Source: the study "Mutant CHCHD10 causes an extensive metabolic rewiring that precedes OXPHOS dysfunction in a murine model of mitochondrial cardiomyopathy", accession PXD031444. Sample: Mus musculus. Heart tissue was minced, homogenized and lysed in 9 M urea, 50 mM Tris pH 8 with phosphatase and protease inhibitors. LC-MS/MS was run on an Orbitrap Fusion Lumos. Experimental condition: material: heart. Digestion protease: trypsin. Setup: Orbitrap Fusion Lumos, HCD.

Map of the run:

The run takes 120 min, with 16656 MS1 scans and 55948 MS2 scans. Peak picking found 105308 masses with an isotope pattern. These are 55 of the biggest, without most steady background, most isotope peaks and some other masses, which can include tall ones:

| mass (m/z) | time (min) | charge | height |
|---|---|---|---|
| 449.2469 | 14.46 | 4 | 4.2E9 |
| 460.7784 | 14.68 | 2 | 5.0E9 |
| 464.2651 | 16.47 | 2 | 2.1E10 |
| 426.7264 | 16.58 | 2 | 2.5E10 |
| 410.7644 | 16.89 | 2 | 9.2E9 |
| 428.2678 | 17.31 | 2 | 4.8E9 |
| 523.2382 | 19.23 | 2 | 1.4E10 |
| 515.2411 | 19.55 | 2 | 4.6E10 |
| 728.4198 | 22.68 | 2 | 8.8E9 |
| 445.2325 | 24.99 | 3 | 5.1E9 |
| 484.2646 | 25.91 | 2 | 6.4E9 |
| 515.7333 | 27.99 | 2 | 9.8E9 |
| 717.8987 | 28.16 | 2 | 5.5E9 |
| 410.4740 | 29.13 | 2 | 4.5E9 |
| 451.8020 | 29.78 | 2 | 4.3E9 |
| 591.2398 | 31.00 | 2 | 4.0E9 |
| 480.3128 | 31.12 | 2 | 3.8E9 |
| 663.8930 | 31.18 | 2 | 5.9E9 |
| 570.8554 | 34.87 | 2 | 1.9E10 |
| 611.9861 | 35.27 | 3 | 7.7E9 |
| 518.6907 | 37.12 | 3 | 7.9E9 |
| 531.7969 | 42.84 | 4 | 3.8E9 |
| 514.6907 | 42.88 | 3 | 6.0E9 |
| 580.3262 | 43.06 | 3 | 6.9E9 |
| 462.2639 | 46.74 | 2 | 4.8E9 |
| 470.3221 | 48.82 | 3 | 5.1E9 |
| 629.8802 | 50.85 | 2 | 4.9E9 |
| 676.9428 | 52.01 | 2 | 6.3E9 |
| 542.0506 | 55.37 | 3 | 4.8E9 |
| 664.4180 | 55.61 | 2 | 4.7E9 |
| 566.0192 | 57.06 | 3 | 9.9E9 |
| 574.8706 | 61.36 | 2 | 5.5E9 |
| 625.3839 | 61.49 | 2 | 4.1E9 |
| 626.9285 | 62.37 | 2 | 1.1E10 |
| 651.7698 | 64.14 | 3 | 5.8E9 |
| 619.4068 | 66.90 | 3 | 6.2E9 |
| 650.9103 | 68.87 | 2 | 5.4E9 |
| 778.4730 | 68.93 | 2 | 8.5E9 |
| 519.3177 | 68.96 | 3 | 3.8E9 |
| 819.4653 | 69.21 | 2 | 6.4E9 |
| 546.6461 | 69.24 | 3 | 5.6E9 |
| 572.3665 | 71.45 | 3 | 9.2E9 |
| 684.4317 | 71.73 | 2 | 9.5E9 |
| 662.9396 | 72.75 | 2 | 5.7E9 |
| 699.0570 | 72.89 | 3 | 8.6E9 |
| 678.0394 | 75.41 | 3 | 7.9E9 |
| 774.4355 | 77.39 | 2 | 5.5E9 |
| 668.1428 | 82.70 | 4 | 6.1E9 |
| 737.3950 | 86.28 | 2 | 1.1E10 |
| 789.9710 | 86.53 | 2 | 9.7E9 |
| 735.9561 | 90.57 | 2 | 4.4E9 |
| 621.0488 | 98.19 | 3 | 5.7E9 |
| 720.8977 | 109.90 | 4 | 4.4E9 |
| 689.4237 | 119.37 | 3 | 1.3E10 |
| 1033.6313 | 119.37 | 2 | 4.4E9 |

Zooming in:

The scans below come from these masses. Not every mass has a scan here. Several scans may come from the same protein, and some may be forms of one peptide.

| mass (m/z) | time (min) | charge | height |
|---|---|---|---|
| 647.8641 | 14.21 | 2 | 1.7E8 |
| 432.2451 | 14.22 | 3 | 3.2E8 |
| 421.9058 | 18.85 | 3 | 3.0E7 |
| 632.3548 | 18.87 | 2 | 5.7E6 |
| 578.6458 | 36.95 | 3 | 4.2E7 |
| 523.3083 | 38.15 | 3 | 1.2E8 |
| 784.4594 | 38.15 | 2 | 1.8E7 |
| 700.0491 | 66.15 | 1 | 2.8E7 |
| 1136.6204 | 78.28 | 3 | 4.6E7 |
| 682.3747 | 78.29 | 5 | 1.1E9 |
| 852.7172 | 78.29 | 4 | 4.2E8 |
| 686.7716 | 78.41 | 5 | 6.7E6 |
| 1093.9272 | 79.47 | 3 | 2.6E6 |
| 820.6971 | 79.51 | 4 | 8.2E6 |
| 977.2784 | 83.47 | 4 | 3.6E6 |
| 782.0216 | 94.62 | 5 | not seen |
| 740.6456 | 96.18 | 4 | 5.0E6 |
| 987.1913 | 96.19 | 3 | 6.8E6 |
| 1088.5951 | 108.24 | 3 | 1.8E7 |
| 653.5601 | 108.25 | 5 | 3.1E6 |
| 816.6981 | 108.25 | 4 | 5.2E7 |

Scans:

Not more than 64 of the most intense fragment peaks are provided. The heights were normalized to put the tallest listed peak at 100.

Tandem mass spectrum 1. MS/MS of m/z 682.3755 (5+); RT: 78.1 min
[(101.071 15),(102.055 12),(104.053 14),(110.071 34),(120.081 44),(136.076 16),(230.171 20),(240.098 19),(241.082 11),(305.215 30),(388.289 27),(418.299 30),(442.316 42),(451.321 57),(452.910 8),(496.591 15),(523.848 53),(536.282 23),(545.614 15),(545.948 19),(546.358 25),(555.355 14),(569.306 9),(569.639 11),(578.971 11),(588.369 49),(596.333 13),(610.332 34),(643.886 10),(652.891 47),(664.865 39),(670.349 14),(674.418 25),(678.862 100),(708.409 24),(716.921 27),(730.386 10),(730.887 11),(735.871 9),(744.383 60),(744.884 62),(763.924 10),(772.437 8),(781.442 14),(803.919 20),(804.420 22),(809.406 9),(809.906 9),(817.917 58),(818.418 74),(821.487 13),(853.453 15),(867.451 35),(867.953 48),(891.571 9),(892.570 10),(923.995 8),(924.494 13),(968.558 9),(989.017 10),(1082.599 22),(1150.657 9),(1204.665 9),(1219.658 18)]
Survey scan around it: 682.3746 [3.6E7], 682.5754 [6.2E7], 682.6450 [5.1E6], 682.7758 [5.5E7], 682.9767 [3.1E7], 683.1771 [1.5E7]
Candidates, best first:
* [+304.2071]-LQQFFNHHMFVLEQEEYK[+304.2071]K[+304.2071] | very high
Fragment ions: 451.321 is y1, 442.316 is y2^2, 523.848 is y3^2, 588.369 is y4^2, 652.891 is y5^2, 716.921 is y6^2, 781.442 is y7^2, 418.299 is b1, 546.358 is b2, 674.418 is b3, 821.487 is b4, 968.558 is b5, 1082.599 is b6, 1219.658 is b7, 610.332 is b7^2, 678.862 is b8^2, 452.910 is b8^3, 744.383 is b9^2, 496.591 is b9^3, 817.917 is b10^2, 545.614 is b10^3, 867.451 is b11^2, 923.995 is b12^2, 643.886 is y5-H2O^2, 708.409 is y6-NH3^2, 772.437 is y7-H2O^2, 670.349 is b8-NH3^2, 735.871 is b9-NH3^2, 809.406 is b10-NH3^2, 101.071 is Q immonium, 102.055 is E immonium, 104.053 is M immonium, 110.071 is H immonium, 120.081 is F immonium, 136.076 is Y immonium, 305.215 is intact tag, 545.948 is b10^3+i, 744.884 is b9^2+i, 809.906 is b10-NH3^2+i, 818.418 is b10^2+i, 867.953 is b11^2+i, 924.494 is b12^2+i

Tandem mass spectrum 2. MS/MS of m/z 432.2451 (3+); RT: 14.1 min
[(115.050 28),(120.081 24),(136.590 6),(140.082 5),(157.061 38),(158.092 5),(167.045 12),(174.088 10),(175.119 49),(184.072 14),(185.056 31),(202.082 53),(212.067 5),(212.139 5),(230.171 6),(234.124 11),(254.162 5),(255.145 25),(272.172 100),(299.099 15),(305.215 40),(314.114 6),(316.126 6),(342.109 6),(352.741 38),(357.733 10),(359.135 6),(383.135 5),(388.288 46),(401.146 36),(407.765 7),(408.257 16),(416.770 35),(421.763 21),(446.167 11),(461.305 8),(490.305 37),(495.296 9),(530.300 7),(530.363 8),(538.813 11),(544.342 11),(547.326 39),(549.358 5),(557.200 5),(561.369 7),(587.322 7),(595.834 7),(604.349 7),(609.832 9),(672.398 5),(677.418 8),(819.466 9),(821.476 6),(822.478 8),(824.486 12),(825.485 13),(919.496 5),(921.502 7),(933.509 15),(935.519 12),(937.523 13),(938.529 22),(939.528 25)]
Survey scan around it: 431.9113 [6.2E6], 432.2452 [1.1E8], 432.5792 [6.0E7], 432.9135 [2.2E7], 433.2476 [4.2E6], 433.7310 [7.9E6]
Candidates, best first:
* SNNFQK[+304.2071]PR | very high
Fragment ions: 175.119 is y1, 272.172 is y2, 136.590 is y2^2, 352.741 is y3^2, 416.770 is y4^2, 490.305 is y5^2, 547.326 is y6^2, 604.349 is y7^2, 202.082 is b2, 316.126 is b3, 158.092 is y1-NH3, 254.162 is y2-H2O, 255.145 is y2-NH3, 408.257 is y4-NH3^2, 538.813 is y6-NH3^2, 595.834 is y7-NH3^2, 184.072 is b2-H2O, 185.056 is b2-NH3, 299.099 is b3-NH3, 446.167 is b4-NH3, 174.088 is a2, 530.363 is internal K[+304.2071]P, 561.369 is internal QK[+304.2071], 822.478 is internal NFQK[+304.2071], 120.081 is F immonium, 305.215 is intact tag

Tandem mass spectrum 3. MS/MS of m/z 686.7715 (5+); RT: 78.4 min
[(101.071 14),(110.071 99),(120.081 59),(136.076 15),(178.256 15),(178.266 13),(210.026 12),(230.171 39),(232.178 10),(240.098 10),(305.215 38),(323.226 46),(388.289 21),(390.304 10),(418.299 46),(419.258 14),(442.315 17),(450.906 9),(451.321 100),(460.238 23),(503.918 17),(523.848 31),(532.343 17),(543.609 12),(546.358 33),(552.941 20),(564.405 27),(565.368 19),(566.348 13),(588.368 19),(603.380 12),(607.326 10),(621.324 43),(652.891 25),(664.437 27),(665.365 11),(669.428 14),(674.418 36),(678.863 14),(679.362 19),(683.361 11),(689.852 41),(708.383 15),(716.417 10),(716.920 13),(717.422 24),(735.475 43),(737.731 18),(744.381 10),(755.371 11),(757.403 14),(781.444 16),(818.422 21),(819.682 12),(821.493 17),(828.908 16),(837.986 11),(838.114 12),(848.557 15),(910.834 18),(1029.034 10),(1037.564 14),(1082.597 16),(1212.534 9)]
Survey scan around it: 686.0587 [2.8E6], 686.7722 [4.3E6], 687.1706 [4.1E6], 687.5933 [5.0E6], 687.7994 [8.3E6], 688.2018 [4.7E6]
Candidates, best first: unidentified

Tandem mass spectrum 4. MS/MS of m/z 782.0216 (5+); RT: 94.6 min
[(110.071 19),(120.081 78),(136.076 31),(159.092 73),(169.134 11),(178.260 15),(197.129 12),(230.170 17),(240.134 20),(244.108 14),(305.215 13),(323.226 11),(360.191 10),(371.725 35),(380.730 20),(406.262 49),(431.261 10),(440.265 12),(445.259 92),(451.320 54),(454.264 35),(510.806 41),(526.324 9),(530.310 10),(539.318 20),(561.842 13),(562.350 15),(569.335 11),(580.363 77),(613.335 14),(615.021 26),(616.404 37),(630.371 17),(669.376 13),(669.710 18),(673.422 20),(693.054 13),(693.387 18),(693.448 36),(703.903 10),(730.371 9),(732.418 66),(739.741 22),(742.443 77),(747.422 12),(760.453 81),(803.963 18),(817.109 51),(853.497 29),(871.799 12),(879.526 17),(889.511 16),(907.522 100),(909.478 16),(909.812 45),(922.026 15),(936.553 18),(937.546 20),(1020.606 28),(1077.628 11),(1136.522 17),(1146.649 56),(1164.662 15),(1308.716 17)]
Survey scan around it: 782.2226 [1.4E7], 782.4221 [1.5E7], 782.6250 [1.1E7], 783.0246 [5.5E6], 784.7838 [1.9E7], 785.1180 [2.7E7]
Candidates, best first:
* [+304.2071]-GK[+304.2071]QEAHFSLVHYAGTVDYNIMGWLEK[+304.2071] | very high
Fragment ions: 451.320 is y1, 580.363 is y2, 693.448 is y3, 879.526 is y4, 440.265 is y4^2, 936.553 is y5, 526.324 is b4^2, 561.842 is b5^2, 630.371 is b6^2, 703.903 is b7^2, 747.422 is b8^2, 803.963 is b9^2, 853.497 is b10^2, 569.335 is b10^3, 922.026 is b11^2, 615.021 is b11^3, 669.376 is b12^3, 693.054 is b13^3, 817.109 is b17^3, 909.478 is b19^3, 562.350 is y2-H2O, 431.261 is y4-H2O^2, 110.071 is H immonium, 120.081 is F immonium, 136.076 is Y immonium, 159.092 is W immonium, 305.215 is intact tag, 669.710 is b12^3+i, 693.387 is b13^3+i, 909.812 is b19^3+i

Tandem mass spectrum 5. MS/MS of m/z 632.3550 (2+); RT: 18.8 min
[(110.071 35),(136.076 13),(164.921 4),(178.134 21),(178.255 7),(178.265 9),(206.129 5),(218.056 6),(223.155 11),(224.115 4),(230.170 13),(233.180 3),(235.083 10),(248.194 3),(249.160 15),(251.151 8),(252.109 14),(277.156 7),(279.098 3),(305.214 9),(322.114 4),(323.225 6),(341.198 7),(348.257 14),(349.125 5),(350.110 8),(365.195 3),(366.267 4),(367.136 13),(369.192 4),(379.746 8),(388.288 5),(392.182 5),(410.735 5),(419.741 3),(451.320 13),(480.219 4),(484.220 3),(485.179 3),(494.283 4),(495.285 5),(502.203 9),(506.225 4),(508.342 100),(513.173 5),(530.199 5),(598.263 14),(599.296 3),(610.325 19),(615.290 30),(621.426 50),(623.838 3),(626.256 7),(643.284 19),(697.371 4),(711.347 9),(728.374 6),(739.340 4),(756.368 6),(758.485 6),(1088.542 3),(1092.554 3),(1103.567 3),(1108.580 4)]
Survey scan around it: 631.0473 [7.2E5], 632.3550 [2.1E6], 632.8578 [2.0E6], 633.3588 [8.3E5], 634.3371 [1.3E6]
Candidates, best first:
* LYDNHLGK[+304.2071] | very high
Fragment ions: 451.320 is y1, 508.342 is y2, 621.426 is y3, 758.485 is y4, 379.746 is y4^2, 494.283 is y6^2, 277.156 is b2, 392.182 is b3, 506.225 is b4, 643.284 is b5, 756.368 is b6, 626.256 is b5-NH3, 739.340 is b6-NH3, 249.160 is a2, 615.290 is a5, 728.374 is a6, 623.838 is precursor-NH3^2, 223.155 is internal HL-CO, 224.115 is internal NH-CO, 251.151 is internal HL, 252.109 is internal NH, 279.098 is internal YD, 365.195 is internal NHL, 367.136 is internal DNH, 480.219 is internal DNHL, 530.199 is internal YDNH, 110.071 is H immonium, 136.076 is Y immonium, 305.214 is intact tag

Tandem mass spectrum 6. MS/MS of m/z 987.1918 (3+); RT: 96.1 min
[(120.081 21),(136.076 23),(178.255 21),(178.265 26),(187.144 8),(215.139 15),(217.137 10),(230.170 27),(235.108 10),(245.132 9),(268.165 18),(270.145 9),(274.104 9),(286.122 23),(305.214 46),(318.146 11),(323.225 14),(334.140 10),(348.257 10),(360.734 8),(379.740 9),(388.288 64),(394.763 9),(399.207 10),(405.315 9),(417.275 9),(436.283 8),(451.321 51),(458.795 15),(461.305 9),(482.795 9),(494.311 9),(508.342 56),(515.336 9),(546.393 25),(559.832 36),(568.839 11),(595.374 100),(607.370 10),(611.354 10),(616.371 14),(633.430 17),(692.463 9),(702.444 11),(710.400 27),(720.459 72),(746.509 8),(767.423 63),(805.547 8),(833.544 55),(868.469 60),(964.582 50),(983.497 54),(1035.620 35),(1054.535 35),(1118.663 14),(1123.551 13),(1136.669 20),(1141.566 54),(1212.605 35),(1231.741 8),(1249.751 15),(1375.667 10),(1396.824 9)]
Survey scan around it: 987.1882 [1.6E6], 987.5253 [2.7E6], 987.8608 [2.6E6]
Candidates, best first:
* SSLK[+304.2071]LMATLFSTYASADTGDSGK[+304.2071] | very high
Fragment ions: 451.321 is y1, 508.342 is y2, 595.374 is y3, 710.400 is y4, 767.423 is y5, 868.469 is y6, 983.497 is y7, 1054.535 is y8, 1141.566 is y9, 1212.605 is y10, 1375.667 is y11, 720.459 is b4, 360.734 is b4^2, 833.544 is b5, 417.275 is b5^2, 964.582 is b6, 482.795 is b6^2, 1035.620 is b7, 1136.669 is b8, 568.839 is b8^2, 1249.751 is b9, 1396.824 is b10, 1123.551 is y9-H2O, 270.145 is b3-H2O, 702.444 is b4-H2O, 1118.663 is b8-H2O, 559.832 is b8-H2O^2, 1231.741 is b9-H2O, 616.371 is b9-H2O^2, 692.463 is a4, 805.547 is a5, 187.144 is internal TL-CO, 215.139 is internal TL, 217.137 is internal LM-CO, 235.108 is internal FS, 245.132 is internal LM, 274.104 is internal SAD, 546.393 is internal LK[+304.2071], 633.430 is internal SLK[+304.2071], 746.509 is internal SLK[+304.2071]L, 120.081 is F immonium, 136.076 is Y immonium, 305.214 is intact tag

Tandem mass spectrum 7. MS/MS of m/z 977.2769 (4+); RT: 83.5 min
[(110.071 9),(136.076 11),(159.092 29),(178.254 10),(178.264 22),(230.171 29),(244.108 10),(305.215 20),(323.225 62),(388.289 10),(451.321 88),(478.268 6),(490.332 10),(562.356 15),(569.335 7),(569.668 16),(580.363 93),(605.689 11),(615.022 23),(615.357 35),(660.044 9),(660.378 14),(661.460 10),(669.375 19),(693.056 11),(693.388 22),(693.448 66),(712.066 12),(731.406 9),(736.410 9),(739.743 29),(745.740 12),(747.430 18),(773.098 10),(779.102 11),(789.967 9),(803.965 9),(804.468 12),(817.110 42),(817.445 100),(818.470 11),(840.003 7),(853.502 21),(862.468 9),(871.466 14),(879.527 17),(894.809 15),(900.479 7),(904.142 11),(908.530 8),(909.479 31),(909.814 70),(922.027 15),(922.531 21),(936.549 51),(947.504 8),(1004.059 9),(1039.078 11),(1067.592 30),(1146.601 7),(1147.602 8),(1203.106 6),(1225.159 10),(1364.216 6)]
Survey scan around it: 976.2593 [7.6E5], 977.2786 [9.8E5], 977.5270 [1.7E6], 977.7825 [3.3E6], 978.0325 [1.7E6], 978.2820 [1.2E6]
Same neutral mass as scan 4, at another charge, but 11 min earlier. Recurring here: scan 4's b13^3, b17^3, b19^3, y1, y2, y3, y4 and y5.
Candidates, best first:
* [+304.2071]-GK[+304.2071]QEAHFSLVHYAGTVDYNIMGWLEK[+304.2071] | very high
Fragment ions: 451.321 is y1, 580.363 is y2, 693.448 is y3, 879.527 is y4, 936.549 is y5, 1067.592 is y6, 747.430 is b8^2, 803.965 is b9^2, 853.502 is b10^2, 569.335 is b10^3, 922.027 is b11^2, 615.022 is b11^3, 669.375 is b12^3, 1039.078 is b13^2, 693.056 is b13^3, 712.066 is b14^3, 745.740 is b15^3, 1225.159 is b17^2, 817.110 is b17^3, 871.466 is b18^3, 909.479 is b19^3, 562.356 is y2-H2O, 244.108 is internal GW, 110.071 is H immonium, 136.076 is Y immonium, 159.092 is W immonium, 305.215 is intact tag, 615.357 is b11^3+i, 693.388 is b13^3+i, 804.468 is b9^2+i, 817.445 is b17^3+i, 909.814 is b19^3+i, 922.531 is b11^2+i

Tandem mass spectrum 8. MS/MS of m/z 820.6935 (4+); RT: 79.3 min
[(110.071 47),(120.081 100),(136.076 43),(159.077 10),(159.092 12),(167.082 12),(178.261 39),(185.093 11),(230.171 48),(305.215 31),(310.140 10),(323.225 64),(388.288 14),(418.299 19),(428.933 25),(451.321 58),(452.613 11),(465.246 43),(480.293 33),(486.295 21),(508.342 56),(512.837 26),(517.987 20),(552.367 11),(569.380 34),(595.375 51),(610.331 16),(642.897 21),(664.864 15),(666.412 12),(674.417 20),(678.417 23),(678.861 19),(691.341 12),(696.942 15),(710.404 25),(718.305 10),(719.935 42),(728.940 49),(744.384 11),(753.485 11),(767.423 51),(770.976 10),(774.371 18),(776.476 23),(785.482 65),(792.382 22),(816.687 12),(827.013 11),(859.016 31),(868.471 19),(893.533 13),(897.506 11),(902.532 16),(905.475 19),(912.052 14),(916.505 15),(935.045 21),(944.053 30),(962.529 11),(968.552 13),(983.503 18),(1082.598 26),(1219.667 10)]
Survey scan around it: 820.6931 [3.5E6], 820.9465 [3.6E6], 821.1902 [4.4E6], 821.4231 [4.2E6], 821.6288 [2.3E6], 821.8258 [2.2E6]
Relative to scan 6, the neutral mass is about 320.19 Da heavier. Shared peaks include that scan's y1, y2, y3, y4, y5, y6 and y7. Shifted by that mass, divided by the ion's charge: that scan's b6^2 to 642.897, b8^2 to 728.940.
Candidates, best first:
* [+304.2071]-SSLK[+304.2071]LM[+15.9949]ATLFSTYASADTGDSGK[+304.2071] | very high
Fragment ions: 451.321 is y1, 508.342 is y2, 595.375 is y3, 710.404 is y4, 767.423 is y5, 868.471 is y6, 983.503 is y7, 512.837 is b4^2, 569.380 is b5^2, 642.897 is b6^2, 678.417 is b7^2, 728.940 is b8^2, 785.482 is b9^2, 859.016 is b10^2, 902.532 is b11^2, 719.935 is b8-H2O^2, 776.476 is b9-H2O^2, 893.533 is b11-H2O^2, 944.053 is b12-H2O^2, 159.077 is internal AS, 120.081 is F immonium, 136.076 is Y immonium, 305.215 is intact tag

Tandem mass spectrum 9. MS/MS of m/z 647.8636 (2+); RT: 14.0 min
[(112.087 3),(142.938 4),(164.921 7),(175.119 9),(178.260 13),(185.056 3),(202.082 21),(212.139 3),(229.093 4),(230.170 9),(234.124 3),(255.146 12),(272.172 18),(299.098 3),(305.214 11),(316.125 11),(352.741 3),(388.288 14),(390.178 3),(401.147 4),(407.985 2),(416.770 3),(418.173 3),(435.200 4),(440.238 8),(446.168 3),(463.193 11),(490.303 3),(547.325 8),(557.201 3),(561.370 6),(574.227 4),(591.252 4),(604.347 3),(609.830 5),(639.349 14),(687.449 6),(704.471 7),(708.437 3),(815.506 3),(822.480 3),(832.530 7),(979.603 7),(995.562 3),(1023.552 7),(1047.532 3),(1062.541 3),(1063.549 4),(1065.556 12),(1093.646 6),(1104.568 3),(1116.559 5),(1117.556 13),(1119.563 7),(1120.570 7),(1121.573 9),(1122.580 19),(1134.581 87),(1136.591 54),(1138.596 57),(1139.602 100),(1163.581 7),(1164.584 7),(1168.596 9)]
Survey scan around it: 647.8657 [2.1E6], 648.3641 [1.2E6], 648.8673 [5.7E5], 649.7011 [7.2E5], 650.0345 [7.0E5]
The same neutral mass as scan 2, in a different charge state and at about the same time. Shared peaks include that scan's b2, b3, y1, y2, y4^2, y5^2, y6^2 and y7^2.
Candidates, best first:
* SNNFQK[+304.2071]PR | very high
Fragment ions: 175.119 is y1, 272.172 is y2, 704.471 is y3, 832.530 is y4, 416.770 is y4^2, 979.603 is y5, 490.303 is y5^2, 1093.646 is y6, 547.325 is y6^2, 604.347 is y7^2, 202.082 is b2, 316.125 is b3, 463.193 is b4, 591.252 is b5, 1023.552 is b6, 255.146 is y2-NH3, 687.449 is y3-NH3, 815.506 is y4-NH3, 185.056 is b2-NH3, 299.098 is b3-NH3, 446.168 is b4-NH3, 574.227 is b5-NH3, 435.200 is a4, 995.562 is a6, 639.349 is precursor-NH3^2, 390.178 is internal NFQ, 708.437 is internal FQK[+304.2071], 822.480 is internal NFQK[+304.2071], 112.087 is R-NH3 immonium, 305.214 is intact tag

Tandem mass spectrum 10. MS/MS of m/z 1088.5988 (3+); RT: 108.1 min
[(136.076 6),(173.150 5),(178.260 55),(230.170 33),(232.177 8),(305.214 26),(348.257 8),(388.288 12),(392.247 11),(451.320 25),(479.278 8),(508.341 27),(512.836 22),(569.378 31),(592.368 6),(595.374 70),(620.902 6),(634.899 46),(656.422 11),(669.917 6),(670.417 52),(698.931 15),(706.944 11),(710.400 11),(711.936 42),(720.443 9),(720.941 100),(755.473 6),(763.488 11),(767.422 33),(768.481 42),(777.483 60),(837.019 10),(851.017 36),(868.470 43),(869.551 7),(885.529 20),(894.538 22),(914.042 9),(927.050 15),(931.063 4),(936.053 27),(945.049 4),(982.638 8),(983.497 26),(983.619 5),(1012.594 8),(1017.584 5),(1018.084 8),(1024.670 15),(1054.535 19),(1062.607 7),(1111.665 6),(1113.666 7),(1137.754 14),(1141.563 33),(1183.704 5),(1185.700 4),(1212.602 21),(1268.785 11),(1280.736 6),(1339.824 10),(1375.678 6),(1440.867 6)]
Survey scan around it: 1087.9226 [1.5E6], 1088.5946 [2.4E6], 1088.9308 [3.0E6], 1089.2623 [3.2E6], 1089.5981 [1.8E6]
Against scan 6, this peptide measures about 304.22 Da heavier. Recurring here: scan 6's y4, y5, y6, y7, y8, y9, y10 and y11. Moved by the same mass, divided by the ion's charge: scan 6's b4 to 1024.670, b4^2 to 512.836, b5 to 1137.754, b5^2 to 569.378, b6 to 1268.785.
Candidates, best first:
* [+304.2071]-SSLK[+304.2071]LMATLFSTYASADTGDSGK[+304.2071] | very high
Fragment ions: 451.320 is y1, 508.341 is y2, 595.374 is y3, 710.400 is y4, 767.422 is y5, 868.470 is y6, 983.497 is y7, 1054.535 is y8, 1141.563 is y9, 1212.602 is y10, 1375.678 is y11, 392.247 is b1, 479.278 is b2, 592.368 is b3, 1024.670 is b4, 512.836 is b4^2, 1137.754 is b5, 569.378 is b5^2, 1268.785 is b6, 634.899 is b6^2, 1339.824 is b7, 670.417 is b7^2, 1440.867 is b8, 720.941 is b8^2, 777.483 is b9^2, 851.017 is b10^2, 894.538 is b11^2, 945.049 is b12^2, 711.936 is b8-H2O^2, 768.481 is b9-H2O^2, 885.529 is b11-H2O^2, 936.053 is b12-H2O^2, 1017.584 is b13-H2O^2, 1018.084 is b13-NH3^2, 136.076 is Y immonium, 305.214 is intact tag

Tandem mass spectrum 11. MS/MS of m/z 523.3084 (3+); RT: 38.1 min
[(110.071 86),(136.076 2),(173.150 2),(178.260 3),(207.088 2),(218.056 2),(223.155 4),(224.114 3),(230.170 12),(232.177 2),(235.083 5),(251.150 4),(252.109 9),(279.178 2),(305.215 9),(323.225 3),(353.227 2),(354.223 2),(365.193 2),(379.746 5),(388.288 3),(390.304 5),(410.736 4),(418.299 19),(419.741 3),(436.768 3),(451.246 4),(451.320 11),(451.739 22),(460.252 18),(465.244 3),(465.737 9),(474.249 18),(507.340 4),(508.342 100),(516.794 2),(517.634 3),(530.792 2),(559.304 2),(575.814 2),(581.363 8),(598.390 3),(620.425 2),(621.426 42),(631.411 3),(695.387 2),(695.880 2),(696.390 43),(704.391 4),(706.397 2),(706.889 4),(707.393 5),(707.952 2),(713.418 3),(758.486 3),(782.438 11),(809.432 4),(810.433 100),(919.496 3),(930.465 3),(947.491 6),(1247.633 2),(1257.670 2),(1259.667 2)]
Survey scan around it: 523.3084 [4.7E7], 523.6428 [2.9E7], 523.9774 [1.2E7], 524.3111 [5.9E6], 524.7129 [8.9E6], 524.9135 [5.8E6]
Relative to scan 5, this peptide measures about 304.21 Da heavier. Shared peaks include scan 5's y1, y2, y3, y4 and y4^2. Shifted by that mass: that scan's b2 to 581.363, b3 to 696.390, b4 to 810.433, b5 to 947.491.
Candidates, best first:
* [+304.2071]-LYDNHLGK[+304.2071] | very high
Fragment ions: 451.320 is y1, 508.342 is y2, 621.426 is y3, 758.486 is y4, 379.746 is y4^2, 436.768 is y5^2, 575.814 is y7^2, 418.299 is b1, 581.363 is b2, 696.390 is b3, 810.433 is b4, 947.491 is b5, 474.249 is b5^2, 530.792 is b6^2, 559.304 is b7^2, 930.465 is b5-NH3, 465.244 is b5-H2O^2, 465.737 is b5-NH3^2, 390.304 is a1, 782.438 is a4, 919.496 is a5, 517.634 is precursor-NH3^3, 223.155 is internal HL-CO, 224.114 is internal NH-CO, 251.150 is internal HL, 252.109 is internal NH, 365.193 is internal NHL, 110.071 is H immonium, 136.076 is Y immonium, 305.215 is intact tag

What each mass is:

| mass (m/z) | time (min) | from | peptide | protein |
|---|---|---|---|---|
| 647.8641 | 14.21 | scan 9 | SNNFQK[+304.2071]PR | Myh6 (or a close relative) |
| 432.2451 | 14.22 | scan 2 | SNNFQK[+304.2071]PR | Myh6 (or a close relative) |
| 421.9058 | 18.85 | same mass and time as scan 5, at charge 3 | LYDNHLGK[+304.2071] | Myh6 (or a close relative) |
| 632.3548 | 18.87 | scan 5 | LYDNHLGK[+304.2071] | Myh6 (or a close relative) |
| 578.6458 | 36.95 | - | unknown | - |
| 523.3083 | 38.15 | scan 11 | [+304.2071]-LYDNHLGK[+304.2071] | Myh6 (or a close relative) |
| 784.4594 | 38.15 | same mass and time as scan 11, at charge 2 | [+304.2071]-LYDNHLGK[+304.2071] | Myh6 (or a close relative) |
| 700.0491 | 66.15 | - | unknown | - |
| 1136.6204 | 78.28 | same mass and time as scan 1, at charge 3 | [+304.2071]-LQQFFNHHMFVLEQEEYK[+304.2071]K[+304.2071] | Myh6 (or a close relative) |
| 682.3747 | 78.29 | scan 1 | [+304.2071]-LQQFFNHHMFVLEQEEYK[+304.2071]K[+304.2071] | Myh6 (or a close relative) |
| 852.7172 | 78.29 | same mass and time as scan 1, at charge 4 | [+304.2071]-LQQFFNHHMFVLEQEEYK[+304.2071]K[+304.2071] | Myh6 (or a close relative) |
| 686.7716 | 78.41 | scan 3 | unknown | - |
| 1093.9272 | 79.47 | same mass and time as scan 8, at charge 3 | [+304.2071]-SSLK[+304.2071]LM[+15.9949]ATLFSTYASADTGDSGK[+304.2071] | Myh6 |
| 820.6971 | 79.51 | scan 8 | [+304.2071]-SSLK[+304.2071]LM[+15.9949]ATLFSTYASADTGDSGK[+304.2071] | Myh6 |
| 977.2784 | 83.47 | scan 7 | [+304.2071]-GK[+304.2071]QEAHFSLVHYAGTVDYNIMGWLEK[+304.2071] | Myh6 |
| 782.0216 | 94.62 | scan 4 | [+304.2071]-GK[+304.2071]QEAHFSLVHYAGTVDYNIMGWLEK[+304.2071] | Myh6 |
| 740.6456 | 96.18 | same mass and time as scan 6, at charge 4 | SSLK[+304.2071]LMATLFSTYASADTGDSGK[+304.2071] | Myh6 |
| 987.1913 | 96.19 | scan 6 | SSLK[+304.2071]LMATLFSTYASADTGDSGK[+304.2071] | Myh6 |
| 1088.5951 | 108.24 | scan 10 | [+304.2071]-SSLK[+304.2071]LMATLFSTYASADTGDSGK[+304.2071] | Myh6 |
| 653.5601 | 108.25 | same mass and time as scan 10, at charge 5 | [+304.2071]-SSLK[+304.2071]LMATLFSTYASADTGDSGK[+304.2071] | Myh6 |
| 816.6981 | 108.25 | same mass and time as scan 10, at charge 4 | [+304.2071]-SSLK[+304.2071]LMATLFSTYASADTGDSGK[+304.2071] | Myh6 |

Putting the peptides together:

- Scans 1, 2, 4, 5, 6, 7, 8, 9, 10 and 11: 5 peptides of Myosin-6 (Myh6, Q02566). These scans cover residues 486-504, 553-568, 572-597 and 613-635 of its 1938 residues. 3 of the peptides could also come from a close relative.